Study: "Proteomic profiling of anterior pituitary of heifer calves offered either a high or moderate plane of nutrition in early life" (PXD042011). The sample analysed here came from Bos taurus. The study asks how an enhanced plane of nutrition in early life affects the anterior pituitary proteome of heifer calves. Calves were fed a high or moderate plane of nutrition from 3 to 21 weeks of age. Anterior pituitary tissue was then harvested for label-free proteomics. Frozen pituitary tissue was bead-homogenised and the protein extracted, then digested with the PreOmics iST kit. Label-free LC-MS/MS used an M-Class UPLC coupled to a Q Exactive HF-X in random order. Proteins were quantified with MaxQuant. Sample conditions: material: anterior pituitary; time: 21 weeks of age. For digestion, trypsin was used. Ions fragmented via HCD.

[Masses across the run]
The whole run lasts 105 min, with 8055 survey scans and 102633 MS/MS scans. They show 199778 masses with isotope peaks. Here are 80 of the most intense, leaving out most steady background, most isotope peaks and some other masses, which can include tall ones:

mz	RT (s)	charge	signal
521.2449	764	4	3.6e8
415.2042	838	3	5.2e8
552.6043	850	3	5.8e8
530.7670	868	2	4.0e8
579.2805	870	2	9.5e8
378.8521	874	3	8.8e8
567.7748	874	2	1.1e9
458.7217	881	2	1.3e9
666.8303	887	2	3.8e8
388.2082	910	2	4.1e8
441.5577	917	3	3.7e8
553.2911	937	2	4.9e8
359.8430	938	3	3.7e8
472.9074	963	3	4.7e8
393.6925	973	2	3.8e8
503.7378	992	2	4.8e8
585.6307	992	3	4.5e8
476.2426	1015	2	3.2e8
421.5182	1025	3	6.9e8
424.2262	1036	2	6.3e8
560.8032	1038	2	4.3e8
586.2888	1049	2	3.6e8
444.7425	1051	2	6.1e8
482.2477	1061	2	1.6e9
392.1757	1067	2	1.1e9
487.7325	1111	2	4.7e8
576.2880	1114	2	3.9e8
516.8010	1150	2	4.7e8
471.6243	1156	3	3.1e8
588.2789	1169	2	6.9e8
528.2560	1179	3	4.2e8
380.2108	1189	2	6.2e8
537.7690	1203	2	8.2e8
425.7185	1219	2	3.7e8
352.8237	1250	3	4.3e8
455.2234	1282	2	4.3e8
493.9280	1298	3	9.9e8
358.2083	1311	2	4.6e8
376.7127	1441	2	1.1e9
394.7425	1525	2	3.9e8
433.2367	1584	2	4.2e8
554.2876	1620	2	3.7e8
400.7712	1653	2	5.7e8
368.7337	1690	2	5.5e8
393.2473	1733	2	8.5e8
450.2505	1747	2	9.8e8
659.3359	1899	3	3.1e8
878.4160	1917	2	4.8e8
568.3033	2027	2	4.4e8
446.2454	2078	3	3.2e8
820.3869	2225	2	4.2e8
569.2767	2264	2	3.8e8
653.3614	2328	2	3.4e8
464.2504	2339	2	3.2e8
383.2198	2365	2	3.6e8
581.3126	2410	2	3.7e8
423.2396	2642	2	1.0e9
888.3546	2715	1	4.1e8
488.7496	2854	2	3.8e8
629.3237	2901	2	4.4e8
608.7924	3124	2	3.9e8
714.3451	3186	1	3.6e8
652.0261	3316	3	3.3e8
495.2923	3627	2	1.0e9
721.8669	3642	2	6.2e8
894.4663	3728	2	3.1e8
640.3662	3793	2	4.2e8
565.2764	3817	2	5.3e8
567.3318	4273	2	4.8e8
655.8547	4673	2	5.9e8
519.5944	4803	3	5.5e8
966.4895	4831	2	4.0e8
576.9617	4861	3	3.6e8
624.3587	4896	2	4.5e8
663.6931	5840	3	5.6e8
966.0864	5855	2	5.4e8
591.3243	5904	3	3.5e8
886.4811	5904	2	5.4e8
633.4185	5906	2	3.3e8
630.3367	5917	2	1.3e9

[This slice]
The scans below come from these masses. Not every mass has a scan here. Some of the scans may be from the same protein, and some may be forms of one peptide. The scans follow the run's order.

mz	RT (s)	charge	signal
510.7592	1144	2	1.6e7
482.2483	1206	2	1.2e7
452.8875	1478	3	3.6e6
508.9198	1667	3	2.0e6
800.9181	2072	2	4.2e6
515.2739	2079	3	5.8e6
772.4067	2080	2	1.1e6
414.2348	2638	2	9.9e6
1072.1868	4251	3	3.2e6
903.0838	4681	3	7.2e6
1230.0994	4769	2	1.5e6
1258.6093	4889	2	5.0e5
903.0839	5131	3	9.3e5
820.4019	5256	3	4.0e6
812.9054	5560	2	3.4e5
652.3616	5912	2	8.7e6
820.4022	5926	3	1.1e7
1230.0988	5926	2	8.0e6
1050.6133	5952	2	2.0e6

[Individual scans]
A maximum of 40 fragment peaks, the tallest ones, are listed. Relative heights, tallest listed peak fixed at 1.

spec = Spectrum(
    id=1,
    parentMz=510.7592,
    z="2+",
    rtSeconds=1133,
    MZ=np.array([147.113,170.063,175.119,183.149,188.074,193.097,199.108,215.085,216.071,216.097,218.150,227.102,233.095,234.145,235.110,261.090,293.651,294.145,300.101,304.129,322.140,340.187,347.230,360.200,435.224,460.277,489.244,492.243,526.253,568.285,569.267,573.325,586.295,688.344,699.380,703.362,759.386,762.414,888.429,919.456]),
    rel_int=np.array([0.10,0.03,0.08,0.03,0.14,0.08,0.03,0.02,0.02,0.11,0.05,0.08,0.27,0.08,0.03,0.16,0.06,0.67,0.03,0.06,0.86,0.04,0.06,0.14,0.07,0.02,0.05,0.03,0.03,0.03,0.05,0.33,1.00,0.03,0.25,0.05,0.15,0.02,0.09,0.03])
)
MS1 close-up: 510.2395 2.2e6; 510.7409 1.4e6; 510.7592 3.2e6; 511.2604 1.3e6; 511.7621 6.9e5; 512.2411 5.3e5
Peaks accounted for: y1 = 175.119; y3 = 360.200; y4 = 489.244; y5 = 586.295; y5²⁺ = 293.651; y6 = 699.380; b2 = 322.140; b3 = 435.224; y5-H2O = 568.285; y5-NH3 = 569.267; b2-H2O = 304.129; a2 = 294.145; PE-CO internal = 199.108; PE internal = 227.102; IPE internal = 340.187
Rank 1: [Carbamidomethyl]-TYIPEGQR (0.60)
From: Somatotropin (GH1, P01246), if the peptide is right

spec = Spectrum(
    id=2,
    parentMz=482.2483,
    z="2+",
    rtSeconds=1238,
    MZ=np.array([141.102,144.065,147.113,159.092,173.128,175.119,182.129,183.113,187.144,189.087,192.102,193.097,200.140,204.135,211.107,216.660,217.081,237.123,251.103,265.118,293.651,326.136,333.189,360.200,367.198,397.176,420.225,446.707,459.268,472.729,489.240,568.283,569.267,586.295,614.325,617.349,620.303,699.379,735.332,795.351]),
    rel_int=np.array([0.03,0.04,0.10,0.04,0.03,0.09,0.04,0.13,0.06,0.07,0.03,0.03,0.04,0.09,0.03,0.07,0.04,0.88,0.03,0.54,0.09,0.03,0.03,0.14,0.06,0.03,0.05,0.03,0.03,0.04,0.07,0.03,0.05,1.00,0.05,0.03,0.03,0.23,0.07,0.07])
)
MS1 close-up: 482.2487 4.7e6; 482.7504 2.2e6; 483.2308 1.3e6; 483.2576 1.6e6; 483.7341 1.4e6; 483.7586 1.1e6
Peaks accounted for: y1 = 175.119; y3 = 360.200; y4 = 489.240; y5 = 586.295; y5²⁺ = 293.651; y6 = 699.379; b2 = 265.118; y5-H2O = 568.283; y5-NH3 = 569.267; a2 = 237.123
Rank 1: TYIPEGQR (0.99)
From: Somatotropin (GH1, P01246)

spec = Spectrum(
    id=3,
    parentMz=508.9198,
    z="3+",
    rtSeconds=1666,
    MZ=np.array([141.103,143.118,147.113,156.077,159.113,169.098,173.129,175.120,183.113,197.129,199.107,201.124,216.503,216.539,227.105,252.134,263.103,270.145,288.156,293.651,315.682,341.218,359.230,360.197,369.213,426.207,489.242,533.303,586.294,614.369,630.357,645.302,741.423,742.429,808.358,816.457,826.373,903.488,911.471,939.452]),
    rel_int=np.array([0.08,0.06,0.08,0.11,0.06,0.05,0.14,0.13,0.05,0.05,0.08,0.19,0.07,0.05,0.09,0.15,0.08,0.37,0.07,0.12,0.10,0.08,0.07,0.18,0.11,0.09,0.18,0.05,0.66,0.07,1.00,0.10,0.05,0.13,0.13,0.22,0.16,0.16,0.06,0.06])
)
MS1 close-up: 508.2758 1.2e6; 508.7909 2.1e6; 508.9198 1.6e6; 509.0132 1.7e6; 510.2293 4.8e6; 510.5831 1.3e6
Relative to scan 2, this peptide measures about 561.26 Da heavier. Shared peaks include that scan's y1, y3, y4, y5 and y5²⁺. Moved by the same mass: that scan's b2 to 826.373 (b6 here).
Peaks accounted for: y1 = 175.120; y3 = 360.197; y4 = 489.242; y5 = 586.294; y5²⁺ = 293.651; b6 = 826.373; b7 = 939.452; b5-H2O = 645.302; b6-H2O = 808.358
Rank 1: EFERTYIPEGQR (0.90)
From: Somatotropin (GH1, P01246)

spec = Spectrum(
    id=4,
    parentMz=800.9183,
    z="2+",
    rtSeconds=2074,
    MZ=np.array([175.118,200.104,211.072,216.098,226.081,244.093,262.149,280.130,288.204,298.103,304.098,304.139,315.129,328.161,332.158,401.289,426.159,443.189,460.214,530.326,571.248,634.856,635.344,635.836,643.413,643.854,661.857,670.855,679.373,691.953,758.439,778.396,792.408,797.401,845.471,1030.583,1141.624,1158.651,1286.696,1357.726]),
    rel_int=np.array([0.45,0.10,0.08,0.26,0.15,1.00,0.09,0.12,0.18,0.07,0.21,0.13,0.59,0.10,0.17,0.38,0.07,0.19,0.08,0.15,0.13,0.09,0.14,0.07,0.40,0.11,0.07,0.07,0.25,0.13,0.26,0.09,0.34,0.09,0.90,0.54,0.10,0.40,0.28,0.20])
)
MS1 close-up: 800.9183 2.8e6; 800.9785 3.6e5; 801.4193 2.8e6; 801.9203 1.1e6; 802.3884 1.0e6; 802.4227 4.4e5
Peaks accounted for: y1 = 175.118; y2 = 288.204; y3 = 401.289; y4 = 530.326; y5 = 643.413; y6 = 758.439; y7 = 845.471; y8 = 1030.583; y9 = 1158.651; y10 = 1286.696; y10²⁺ = 643.854; y11 = 1357.726; y11²⁺ = 679.373; b2 = 244.093; b3 = 315.129; b4 = 443.189; b5 = 571.248; y9-NH3 = 1141.624; y10-H2O²⁺ = 634.856; y10-NH3²⁺ = 635.344; y11-NH3²⁺ = 670.855; b2-H2O = 226.081; b3-NH3 = 298.103; b4-NH3 = 426.159; a2 = 216.098; precursor-NH3²⁺ = 792.408; AQ internal = 200.104; AQQ internal = 328.161
Rank 1: NEAQQK[Carbamidomethyl]SDLELLR (0.90)
From: Somatotropin (GH1, P01246)

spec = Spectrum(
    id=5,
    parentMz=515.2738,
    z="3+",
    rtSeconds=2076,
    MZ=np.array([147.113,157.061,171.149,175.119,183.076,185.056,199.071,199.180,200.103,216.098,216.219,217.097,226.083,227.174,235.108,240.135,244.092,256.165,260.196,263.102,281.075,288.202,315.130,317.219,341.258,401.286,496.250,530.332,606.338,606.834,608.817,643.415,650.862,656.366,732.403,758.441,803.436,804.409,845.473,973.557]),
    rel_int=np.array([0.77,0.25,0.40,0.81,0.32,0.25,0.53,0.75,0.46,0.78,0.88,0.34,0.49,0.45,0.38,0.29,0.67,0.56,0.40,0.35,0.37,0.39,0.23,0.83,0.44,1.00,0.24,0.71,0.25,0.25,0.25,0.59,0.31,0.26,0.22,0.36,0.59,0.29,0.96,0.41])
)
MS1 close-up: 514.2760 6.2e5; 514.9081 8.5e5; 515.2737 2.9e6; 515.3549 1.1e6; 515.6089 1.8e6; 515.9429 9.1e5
Relative to scan 4, this peptide measures about 57.02 Da lighter. Recurring here: scan 4's b3, y1, y2, y3, y4, y5, y6 and y7. Shifted by that mass, divided by the ion's charge: scan 4's y8 to 973.557, y11²⁺ to 650.862.
Peaks accounted for: y1 = 175.119; y2 = 288.202; y3 = 401.286; y4 = 530.332; y5 = 643.415; y6 = 758.441; y7 = 845.473; y8 = 973.557; y11²⁺ = 650.862; b2 = 244.092; b3 = 315.130; y10-H2O²⁺ = 606.338; y10-NH3²⁺ = 606.834; b2-H2O = 226.083; a2 = 216.098; LL-CO internal = 199.180; AQ internal = 200.103; LL internal = 227.174
Rank 1: NEAQQKSDLELLR (0.99)
From: Somatotropin (GH1, P01246)

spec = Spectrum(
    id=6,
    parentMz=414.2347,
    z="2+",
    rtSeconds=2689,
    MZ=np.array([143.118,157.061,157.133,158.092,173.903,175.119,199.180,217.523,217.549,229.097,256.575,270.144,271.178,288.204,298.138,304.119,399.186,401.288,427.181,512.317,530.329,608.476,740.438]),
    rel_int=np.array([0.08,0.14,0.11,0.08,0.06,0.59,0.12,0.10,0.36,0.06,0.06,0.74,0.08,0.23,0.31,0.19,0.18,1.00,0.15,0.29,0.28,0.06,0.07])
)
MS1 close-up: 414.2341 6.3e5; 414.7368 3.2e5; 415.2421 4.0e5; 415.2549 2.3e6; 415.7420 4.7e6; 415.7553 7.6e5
Against scan 5, this peptide measures about 716.34 Da lighter. Recurring here: that scan's y1, y2, y3 and y4.
Peaks accounted for: y1 = 175.119; y2 = 288.204; y3 = 401.288; y4 = 530.329; y6 = 740.438; b3 = 298.138; b4 = 427.181; y1-NH3 = 158.092; y2-NH3 = 271.178; y4-H2O = 512.317; a2 = 157.061; a3 = 270.144; a4 = 399.186
Rank 1: SD[Dehydrated]LELLR (0.70); alternatively S[Dehydrated]DLELLR (0.15)
Positional isomers that this scan does not fully resolve.
From: Somatotropin (GH1, P01246)

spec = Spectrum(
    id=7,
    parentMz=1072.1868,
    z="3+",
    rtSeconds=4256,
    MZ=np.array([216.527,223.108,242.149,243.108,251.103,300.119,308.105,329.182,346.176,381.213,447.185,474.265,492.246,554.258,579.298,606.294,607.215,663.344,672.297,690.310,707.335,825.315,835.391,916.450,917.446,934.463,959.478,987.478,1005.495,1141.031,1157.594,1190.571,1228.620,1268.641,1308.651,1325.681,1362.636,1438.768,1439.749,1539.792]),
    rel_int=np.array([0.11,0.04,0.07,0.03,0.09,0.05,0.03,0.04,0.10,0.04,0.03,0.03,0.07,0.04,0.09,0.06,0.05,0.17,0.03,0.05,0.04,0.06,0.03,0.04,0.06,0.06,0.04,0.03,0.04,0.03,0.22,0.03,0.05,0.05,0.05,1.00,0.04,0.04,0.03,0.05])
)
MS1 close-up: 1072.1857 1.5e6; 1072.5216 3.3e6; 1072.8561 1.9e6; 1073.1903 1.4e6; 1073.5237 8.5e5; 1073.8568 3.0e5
Peaks accounted for: y4 = 474.265; y8 = 959.478; y10 = 1157.594; y10²⁺ = 579.298; y11 = 1228.620; y12 = 1325.681; y12²⁺ = 663.344; y13 = 1438.768; y14 = 1539.792; y20²⁺ = 1141.031; y21²⁺ = 1190.571; b2 = 251.103; b4 = 492.246; b5 = 606.294; b6 = 707.335; b7 = 835.391; b8 = 934.463; b9 = 1005.495; y12-NH3 = 1308.651; b3-H2O = 346.176; b6-NH3 = 690.310; b8-H2O = 916.450; b8-NH3 = 917.446; b9-H2O = 987.478; b24-NH3²⁺ = 1362.636; a2 = 223.108; IQ internal = 242.149; QN internal = 243.108; FC[Carbamidomethyl] internal = 308.105; SIQ internal = 329.182
Rank 1: YSIQNTQVAFC[Carbamidomethyl]FSETIPAPTGK[Carbamidomethyl]NEAQQK (0.55); alternatively YSIQNTQVAFC[Carbamidomethyl]FSETIPAPTGKNE[Carbamidomethyl]AQQK (0.15)
Positional isomers that this scan does not fully resolve.
From: Somatotropin (GH1, P01246), if the peptide is right

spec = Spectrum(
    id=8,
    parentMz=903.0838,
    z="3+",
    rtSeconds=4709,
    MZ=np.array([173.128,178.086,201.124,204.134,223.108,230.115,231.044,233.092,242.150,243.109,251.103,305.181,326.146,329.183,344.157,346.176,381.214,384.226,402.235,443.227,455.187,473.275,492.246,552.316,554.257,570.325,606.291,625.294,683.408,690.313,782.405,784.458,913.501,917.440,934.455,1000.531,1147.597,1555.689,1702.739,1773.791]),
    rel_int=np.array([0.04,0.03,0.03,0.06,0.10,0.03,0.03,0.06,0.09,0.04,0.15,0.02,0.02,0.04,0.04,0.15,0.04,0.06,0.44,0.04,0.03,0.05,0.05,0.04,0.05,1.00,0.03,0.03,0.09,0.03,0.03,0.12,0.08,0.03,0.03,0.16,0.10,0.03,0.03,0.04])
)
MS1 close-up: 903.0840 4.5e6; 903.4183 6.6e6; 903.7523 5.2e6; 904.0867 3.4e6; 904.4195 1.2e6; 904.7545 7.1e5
Peaks accounted for: y2 = 204.134; y3 = 305.181; y4 = 402.235; y5 = 473.275; y6 = 570.325; y7 = 683.408; y8 = 784.458; y9 = 913.501; y10 = 1000.531; y11 = 1147.597; y12 = 1555.689; y13 = 1702.739; y14 = 1773.791; b2 = 251.103; b4 = 492.246; b5 = 606.291; b8 = 934.455; y4-H2O = 384.226; y6-H2O = 552.316; b2-H2O = 233.092; b3-H2O = 346.176; b6-NH3 = 690.313; b8-NH3 = 917.440; a2 = 223.108; SI-CO internal = 173.128; SI internal = 201.124; TQ internal = 230.115; IQ internal = 242.150; QN internal = 243.109; QNT-H2O internal = 326.146; SIQ internal = 329.183; QNT internal = 344.157; SIQN internal = 443.227
Rank 1: YSIQNTQVAFC[Glutathione]FSETIPAPTGK (0.90)
From: Somatotropin (GH1, P01246)

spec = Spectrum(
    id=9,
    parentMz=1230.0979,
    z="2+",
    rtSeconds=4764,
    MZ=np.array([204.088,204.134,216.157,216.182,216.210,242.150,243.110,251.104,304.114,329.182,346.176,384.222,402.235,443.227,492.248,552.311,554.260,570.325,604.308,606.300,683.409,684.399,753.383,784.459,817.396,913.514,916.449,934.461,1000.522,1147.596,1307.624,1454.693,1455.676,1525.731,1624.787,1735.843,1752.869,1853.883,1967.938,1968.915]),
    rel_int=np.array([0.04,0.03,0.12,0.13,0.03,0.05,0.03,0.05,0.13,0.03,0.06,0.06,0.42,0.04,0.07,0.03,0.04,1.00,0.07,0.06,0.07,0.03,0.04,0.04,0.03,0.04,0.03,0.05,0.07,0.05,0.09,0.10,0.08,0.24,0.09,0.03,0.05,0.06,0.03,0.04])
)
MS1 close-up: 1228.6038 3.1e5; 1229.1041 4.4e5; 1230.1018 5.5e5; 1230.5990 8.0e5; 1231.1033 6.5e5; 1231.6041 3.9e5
Compared with scan 8, this peptide measures about 248.05 Da lighter. Recurring here: scan 8's y2, y4, y6, y7, y8, y9, y10 and y11. Moved by the same mass: that scan's y12 to 1307.624, y13 to 1454.693, y14 to 1525.731.
Peaks accounted for: y2 = 204.134; y4 = 402.235; y6 = 570.325; y7 = 683.409; y8 = 784.459; y9 = 913.514; y10 = 1000.522; y11 = 1147.596; y12 = 1307.624; y13 = 1454.693; y14 = 1525.731; y15 = 1624.787; y16 = 1752.869; y17 = 1853.883; y18 = 1967.938; b2 = 251.104; b4 = 492.248; b5 = 606.300; b8 = 934.461; y4-H2O = 384.222; y6-H2O = 552.311; y16-NH3 = 1735.843; b3-H2O = 346.176; b7-H2O = 817.396; b8-H2O = 916.449; b17-H2O = 1968.915; IQ internal = 242.150; QN internal = 243.110; SIQ internal = 329.182; SIQN internal = 443.227
Rank 1: YSIQNTQVAFC[Carbamidomethyl]FSETIPAPTGK (0.99)
From: Somatotropin (GH1, P01246)

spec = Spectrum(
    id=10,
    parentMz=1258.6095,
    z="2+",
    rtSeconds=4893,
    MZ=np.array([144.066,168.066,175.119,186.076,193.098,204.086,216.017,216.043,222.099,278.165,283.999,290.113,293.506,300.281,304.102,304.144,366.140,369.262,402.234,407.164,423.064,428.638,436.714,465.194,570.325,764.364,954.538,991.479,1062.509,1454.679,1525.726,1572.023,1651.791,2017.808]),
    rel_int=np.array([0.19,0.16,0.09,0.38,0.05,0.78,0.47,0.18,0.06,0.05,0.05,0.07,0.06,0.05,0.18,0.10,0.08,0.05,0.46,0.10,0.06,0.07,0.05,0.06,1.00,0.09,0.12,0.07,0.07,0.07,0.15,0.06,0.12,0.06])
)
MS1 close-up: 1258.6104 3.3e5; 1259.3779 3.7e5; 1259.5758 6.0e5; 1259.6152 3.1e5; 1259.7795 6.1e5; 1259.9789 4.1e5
Peaks accounted for: y4 = 402.234; y6 = 570.325; y13 = 1454.679; y14 = 1525.726; b6 = 764.364; b8 = 991.479; b9 = 1062.509; b2-H2O = 290.113; a1 = 193.098; FSET internal = 465.194
Rank 1: [Carbamidomethyl]-YSIQNTQVAFC[Carbamidomethyl]FSETIPAPTGK (0.35)
From: Somatotropin (GH1, P01246), if the peptide is right

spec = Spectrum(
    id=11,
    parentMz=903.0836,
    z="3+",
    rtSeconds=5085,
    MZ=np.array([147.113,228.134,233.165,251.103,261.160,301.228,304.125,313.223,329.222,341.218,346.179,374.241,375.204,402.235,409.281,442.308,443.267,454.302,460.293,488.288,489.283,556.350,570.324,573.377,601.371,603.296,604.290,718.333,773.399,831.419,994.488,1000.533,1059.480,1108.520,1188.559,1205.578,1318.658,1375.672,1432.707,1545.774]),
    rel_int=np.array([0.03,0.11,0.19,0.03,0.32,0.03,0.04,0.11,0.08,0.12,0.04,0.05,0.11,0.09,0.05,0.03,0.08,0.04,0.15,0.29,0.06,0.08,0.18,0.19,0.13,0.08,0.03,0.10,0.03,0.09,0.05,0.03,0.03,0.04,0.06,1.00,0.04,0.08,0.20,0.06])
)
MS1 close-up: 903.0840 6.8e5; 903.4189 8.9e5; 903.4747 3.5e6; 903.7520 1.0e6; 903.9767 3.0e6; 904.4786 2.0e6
Peaks accounted for: y1 = 147.113; y4 = 402.235; y6 = 570.324; y10 = 1000.533; b2 = 251.103; y5-H2O²⁺ = 228.134; b3-H2O = 346.179
Rank 1: YSIQNTQVAFC[Glutathione]FSETIPAPTGK (0.35)
From: Somatotropin (GH1, P01246), if the peptide is right

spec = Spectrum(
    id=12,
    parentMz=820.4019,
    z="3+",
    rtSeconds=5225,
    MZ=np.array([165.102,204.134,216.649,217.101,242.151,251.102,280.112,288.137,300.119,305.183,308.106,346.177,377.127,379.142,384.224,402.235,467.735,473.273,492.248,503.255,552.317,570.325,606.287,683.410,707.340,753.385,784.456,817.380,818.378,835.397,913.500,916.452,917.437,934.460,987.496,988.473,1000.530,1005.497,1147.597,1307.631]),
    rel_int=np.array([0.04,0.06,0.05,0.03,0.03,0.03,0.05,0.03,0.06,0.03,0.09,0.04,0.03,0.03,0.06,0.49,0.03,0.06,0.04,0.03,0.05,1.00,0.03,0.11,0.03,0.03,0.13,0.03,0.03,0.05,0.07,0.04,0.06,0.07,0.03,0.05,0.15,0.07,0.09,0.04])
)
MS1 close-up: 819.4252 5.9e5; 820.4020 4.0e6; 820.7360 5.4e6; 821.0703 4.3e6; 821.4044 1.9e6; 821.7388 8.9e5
Same neutral mass as scan 9, at another charge, but 8 min later. The peaks in common include that scan's y4, y6, y7, y8, y9, y10, y11 and y12.
Peaks accounted for: y2 = 204.134; y3 = 305.183; y4 = 402.235; y5 = 473.273; y6 = 570.325; y7 = 683.410; y8 = 784.456; y9 = 913.500; y10 = 1000.530; y11 = 1147.597; y12 = 1307.631; b2 = 251.102; b4 = 492.248; b5 = 606.287; b6 = 707.340; b7 = 835.397; b8 = 934.460; b9 = 1005.497; y4-H2O = 384.224; y6-H2O = 552.317; b3-H2O = 346.177; b7-H2O = 817.380; b7-NH3 = 818.378; b8-H2O = 916.452; b8-NH3 = 917.437; b9-H2O = 987.496; b9-NH3 = 988.473; IQ internal = 242.151; FC[Carbamidomethyl]-CO internal = 280.112; FC[Carbamidomethyl] internal = 308.106; AFC[Carbamidomethyl] internal = 379.142
Rank 1: YSIQNTQVAFC[Carbamidomethyl]FSETIPAPTGK (0.99)
From: Somatotropin (GH1, P01246)

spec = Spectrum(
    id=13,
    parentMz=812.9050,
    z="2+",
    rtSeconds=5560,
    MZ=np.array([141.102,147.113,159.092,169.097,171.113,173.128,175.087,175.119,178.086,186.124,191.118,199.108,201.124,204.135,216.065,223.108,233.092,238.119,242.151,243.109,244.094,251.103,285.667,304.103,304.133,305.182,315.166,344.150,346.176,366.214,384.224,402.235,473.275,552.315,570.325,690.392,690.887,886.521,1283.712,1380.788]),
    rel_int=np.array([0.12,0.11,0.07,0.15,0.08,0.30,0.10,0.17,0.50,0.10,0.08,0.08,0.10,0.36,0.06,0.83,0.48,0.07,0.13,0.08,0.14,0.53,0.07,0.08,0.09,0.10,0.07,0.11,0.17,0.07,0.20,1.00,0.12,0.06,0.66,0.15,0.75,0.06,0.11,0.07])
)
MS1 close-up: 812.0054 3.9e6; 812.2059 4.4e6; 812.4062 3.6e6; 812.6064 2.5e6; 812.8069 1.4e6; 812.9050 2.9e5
Relative to scan 9, this peptide measures about 834.39 Da lighter. Shared peaks include that scan's y2, y4 and y6.
Peaks accounted for: y1 = 147.113; y2 = 204.135; y3 = 305.182; y4 = 402.235; y5 = 473.275; y6 = 570.325; b2 = 171.113; y2-H2O = 186.124; y4-H2O = 384.224; y6-H2O = 552.315
Rank 1: VAFC[Carbamidomethyl]FSETIPAPTGK (0.99)
From: Somatotropin (GH1, P01246)

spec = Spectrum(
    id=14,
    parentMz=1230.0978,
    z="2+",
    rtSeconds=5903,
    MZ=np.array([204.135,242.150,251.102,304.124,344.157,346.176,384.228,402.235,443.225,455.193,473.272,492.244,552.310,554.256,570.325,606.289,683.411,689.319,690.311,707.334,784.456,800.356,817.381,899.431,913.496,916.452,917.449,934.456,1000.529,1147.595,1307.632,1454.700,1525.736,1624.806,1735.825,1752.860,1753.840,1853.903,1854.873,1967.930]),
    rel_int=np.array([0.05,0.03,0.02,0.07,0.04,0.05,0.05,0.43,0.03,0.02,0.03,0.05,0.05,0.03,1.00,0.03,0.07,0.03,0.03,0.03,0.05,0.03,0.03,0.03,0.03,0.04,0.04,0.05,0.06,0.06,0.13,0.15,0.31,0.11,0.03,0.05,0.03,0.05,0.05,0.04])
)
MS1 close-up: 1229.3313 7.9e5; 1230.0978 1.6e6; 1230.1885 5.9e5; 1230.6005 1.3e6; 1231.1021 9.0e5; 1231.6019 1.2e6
The same precursor as scan 9, but 19 min later. Recurring here: that scan's y10, y11, y12, y13, y14, y15, y16 and y17.
Peaks accounted for: y2 = 204.135; y4 = 402.235; y5 = 473.272; y6 = 570.325; y7 = 683.411; y8 = 784.456; y9 = 913.496; y10 = 1000.529; y11 = 1147.595; y12 = 1307.632; y13 = 1454.700; y14 = 1525.736; y15 = 1624.806; y16 = 1752.860; y17 = 1853.903; b2 = 251.102; b4 = 492.244; b5 = 606.289; b6 = 707.334; b8 = 934.456; y4-H2O = 384.228; y6-H2O = 552.310; y16-NH3 = 1735.825; b3-H2O = 346.176; b6-H2O = 689.319; b6-NH3 = 690.311; b7-H2O = 817.381; b8-H2O = 916.452; IQ internal = 242.150; QNT internal = 344.157; SIQN internal = 443.225
Rank 1: YSIQNTQVAFC[Carbamidomethyl]FSETIPAPTGK (0.99)
From: Somatotropin (GH1, P01246)

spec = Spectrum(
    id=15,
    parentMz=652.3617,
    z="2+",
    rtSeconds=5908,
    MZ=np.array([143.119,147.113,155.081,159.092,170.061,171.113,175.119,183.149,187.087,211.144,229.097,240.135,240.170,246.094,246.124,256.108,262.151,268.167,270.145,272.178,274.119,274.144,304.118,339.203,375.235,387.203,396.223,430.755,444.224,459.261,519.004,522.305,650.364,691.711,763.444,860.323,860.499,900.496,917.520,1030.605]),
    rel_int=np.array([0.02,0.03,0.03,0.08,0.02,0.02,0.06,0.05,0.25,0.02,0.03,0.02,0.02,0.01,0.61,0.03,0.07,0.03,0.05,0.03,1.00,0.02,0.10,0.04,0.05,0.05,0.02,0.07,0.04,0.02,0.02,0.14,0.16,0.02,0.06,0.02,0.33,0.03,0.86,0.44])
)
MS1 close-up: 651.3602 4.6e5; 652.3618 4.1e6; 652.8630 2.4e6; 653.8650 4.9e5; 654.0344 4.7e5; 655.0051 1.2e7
Peaks accounted for: y1 = 175.119; y2 = 262.151; y3 = 375.235; y4 = 522.305; y5 = 650.364; y6 = 763.444; y7 = 860.499; y7²⁺ = 430.755; y8 = 917.520; y8²⁺ = 459.261; y9 = 1030.605; b2 = 274.119; b3 = 387.203; b4 = 444.224; y8-NH3 = 900.496; b2-H2O = 256.108; a2 = 246.124; LG-CO internal = 143.119; GP internal = 155.081; LG internal = 171.113; PL-CO internal = 183.149; PL internal = 211.144; LGP internal = 268.167; PLQ internal = 339.203; GPLQ internal = 396.223; W immonium = 159.092
Rank 1: SWLGPLQFLSR (0.99)
From: Somatotropin (GH1, P01246)

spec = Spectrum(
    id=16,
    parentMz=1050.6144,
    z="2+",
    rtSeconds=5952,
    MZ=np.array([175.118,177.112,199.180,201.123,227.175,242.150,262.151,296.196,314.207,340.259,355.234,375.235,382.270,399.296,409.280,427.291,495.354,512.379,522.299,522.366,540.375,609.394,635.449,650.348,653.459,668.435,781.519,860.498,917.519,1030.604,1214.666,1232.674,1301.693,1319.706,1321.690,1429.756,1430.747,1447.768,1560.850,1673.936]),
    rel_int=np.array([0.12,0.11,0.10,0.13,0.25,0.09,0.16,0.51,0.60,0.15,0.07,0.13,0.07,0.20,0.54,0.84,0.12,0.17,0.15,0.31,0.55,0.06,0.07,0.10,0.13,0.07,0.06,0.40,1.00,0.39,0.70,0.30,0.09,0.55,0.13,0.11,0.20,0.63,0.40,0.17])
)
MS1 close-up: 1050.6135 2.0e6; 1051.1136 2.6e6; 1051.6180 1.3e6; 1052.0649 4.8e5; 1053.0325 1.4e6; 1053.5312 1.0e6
Compared with scan 15, this peptide measures about 796.51 Da heavier. The peaks in common include scan 15's y1, y2, y3, y4, y7, y8 and y9.
Peaks accounted for: y1 = 175.118; y2 = 262.151; y3 = 375.235; y4 = 522.299; y7 = 860.498; y8 = 917.519; y9 = 1030.604; y10 = 1232.674; y11 = 1319.706; y12 = 1447.768; y13 = 1560.850; y14 = 1673.936; b2 = 201.123; b3 = 314.207; b4 = 427.291; b5 = 540.375; b6 = 653.459; b7 = 781.519; y10-H2O = 1214.666; y11-H2O = 1301.693; y12-H2O = 1429.756; y12-NH3 = 1430.747; b3-H2O = 296.196; b4-H2O = 409.280; b5-H2O = 522.366; b6-H2O = 635.449; a4 = 399.296; a5 = 512.379; LL-CO internal = 199.180; LL internal = 227.175; IQ internal = 242.150; LLL internal = 340.259; LIQ internal = 355.234
Rank 1: ISLLLIQSW[Oxidation]LGPLQFLSR (0.90)
From: Somatotropin (GH1, P01246)

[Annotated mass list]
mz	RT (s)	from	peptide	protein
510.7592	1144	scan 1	[Carbamidomethyl]-TYIPEGQR (uncertain)	GH1, if the peptide is right
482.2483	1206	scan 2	TYIPEGQR	GH1
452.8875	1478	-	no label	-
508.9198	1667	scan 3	EFERTYIPEGQR	GH1
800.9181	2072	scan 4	NEAQQK[Carbamidomethyl]SDLELLR	GH1
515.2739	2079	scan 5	NEAQQKSDLELLR	GH1
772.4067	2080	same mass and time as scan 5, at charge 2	NEAQQKSDLELLR	GH1
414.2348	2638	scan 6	SD[Dehydrated]LELLR (site uncertain)	GH1
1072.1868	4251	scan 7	YSIQNTQVAFC[Carbamidomethyl]FSETIPAPTGK[Carbamidomethyl]NEAQQK (uncertain)	GH1, if the peptide is right
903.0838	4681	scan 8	YSIQNTQVAFC[Glutathione]FSETIPAPTGK	GH1
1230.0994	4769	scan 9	YSIQNTQVAFC[Carbamidomethyl]FSETIPAPTGK	GH1
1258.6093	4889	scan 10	[Carbamidomethyl]-YSIQNTQVAFC[Carbamidomethyl]FSETIPAPTGK (only a guess)	GH1, if the peptide is right
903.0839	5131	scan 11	YSIQNTQVAFC[Glutathione]FSETIPAPTGK (only a guess)	GH1, if the peptide is right
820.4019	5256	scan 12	YSIQNTQVAFC[Carbamidomethyl]FSETIPAPTGK	GH1
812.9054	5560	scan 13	VAFC[Carbamidomethyl]FSETIPAPTGK	GH1
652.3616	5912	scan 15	SWLGPLQFLSR	GH1
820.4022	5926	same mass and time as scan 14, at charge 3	YSIQNTQVAFC[Carbamidomethyl]FSETIPAPTGK	GH1
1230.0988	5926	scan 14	YSIQNTQVAFC[Carbamidomethyl]FSETIPAPTGK	GH1
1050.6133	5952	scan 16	ISLLLIQSW[Oxidation]LGPLQFLSR	GH1

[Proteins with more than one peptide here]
- Scans 2, 3, 4, 5, 6, 8, 9, 12, 13, 14, 15 and 16: 8 peptides of Somatotropin (GH1, P01246). These scans cover residues 57-121 of its 217 residues. Scans 1, 7, 10 and 11 may belong here too.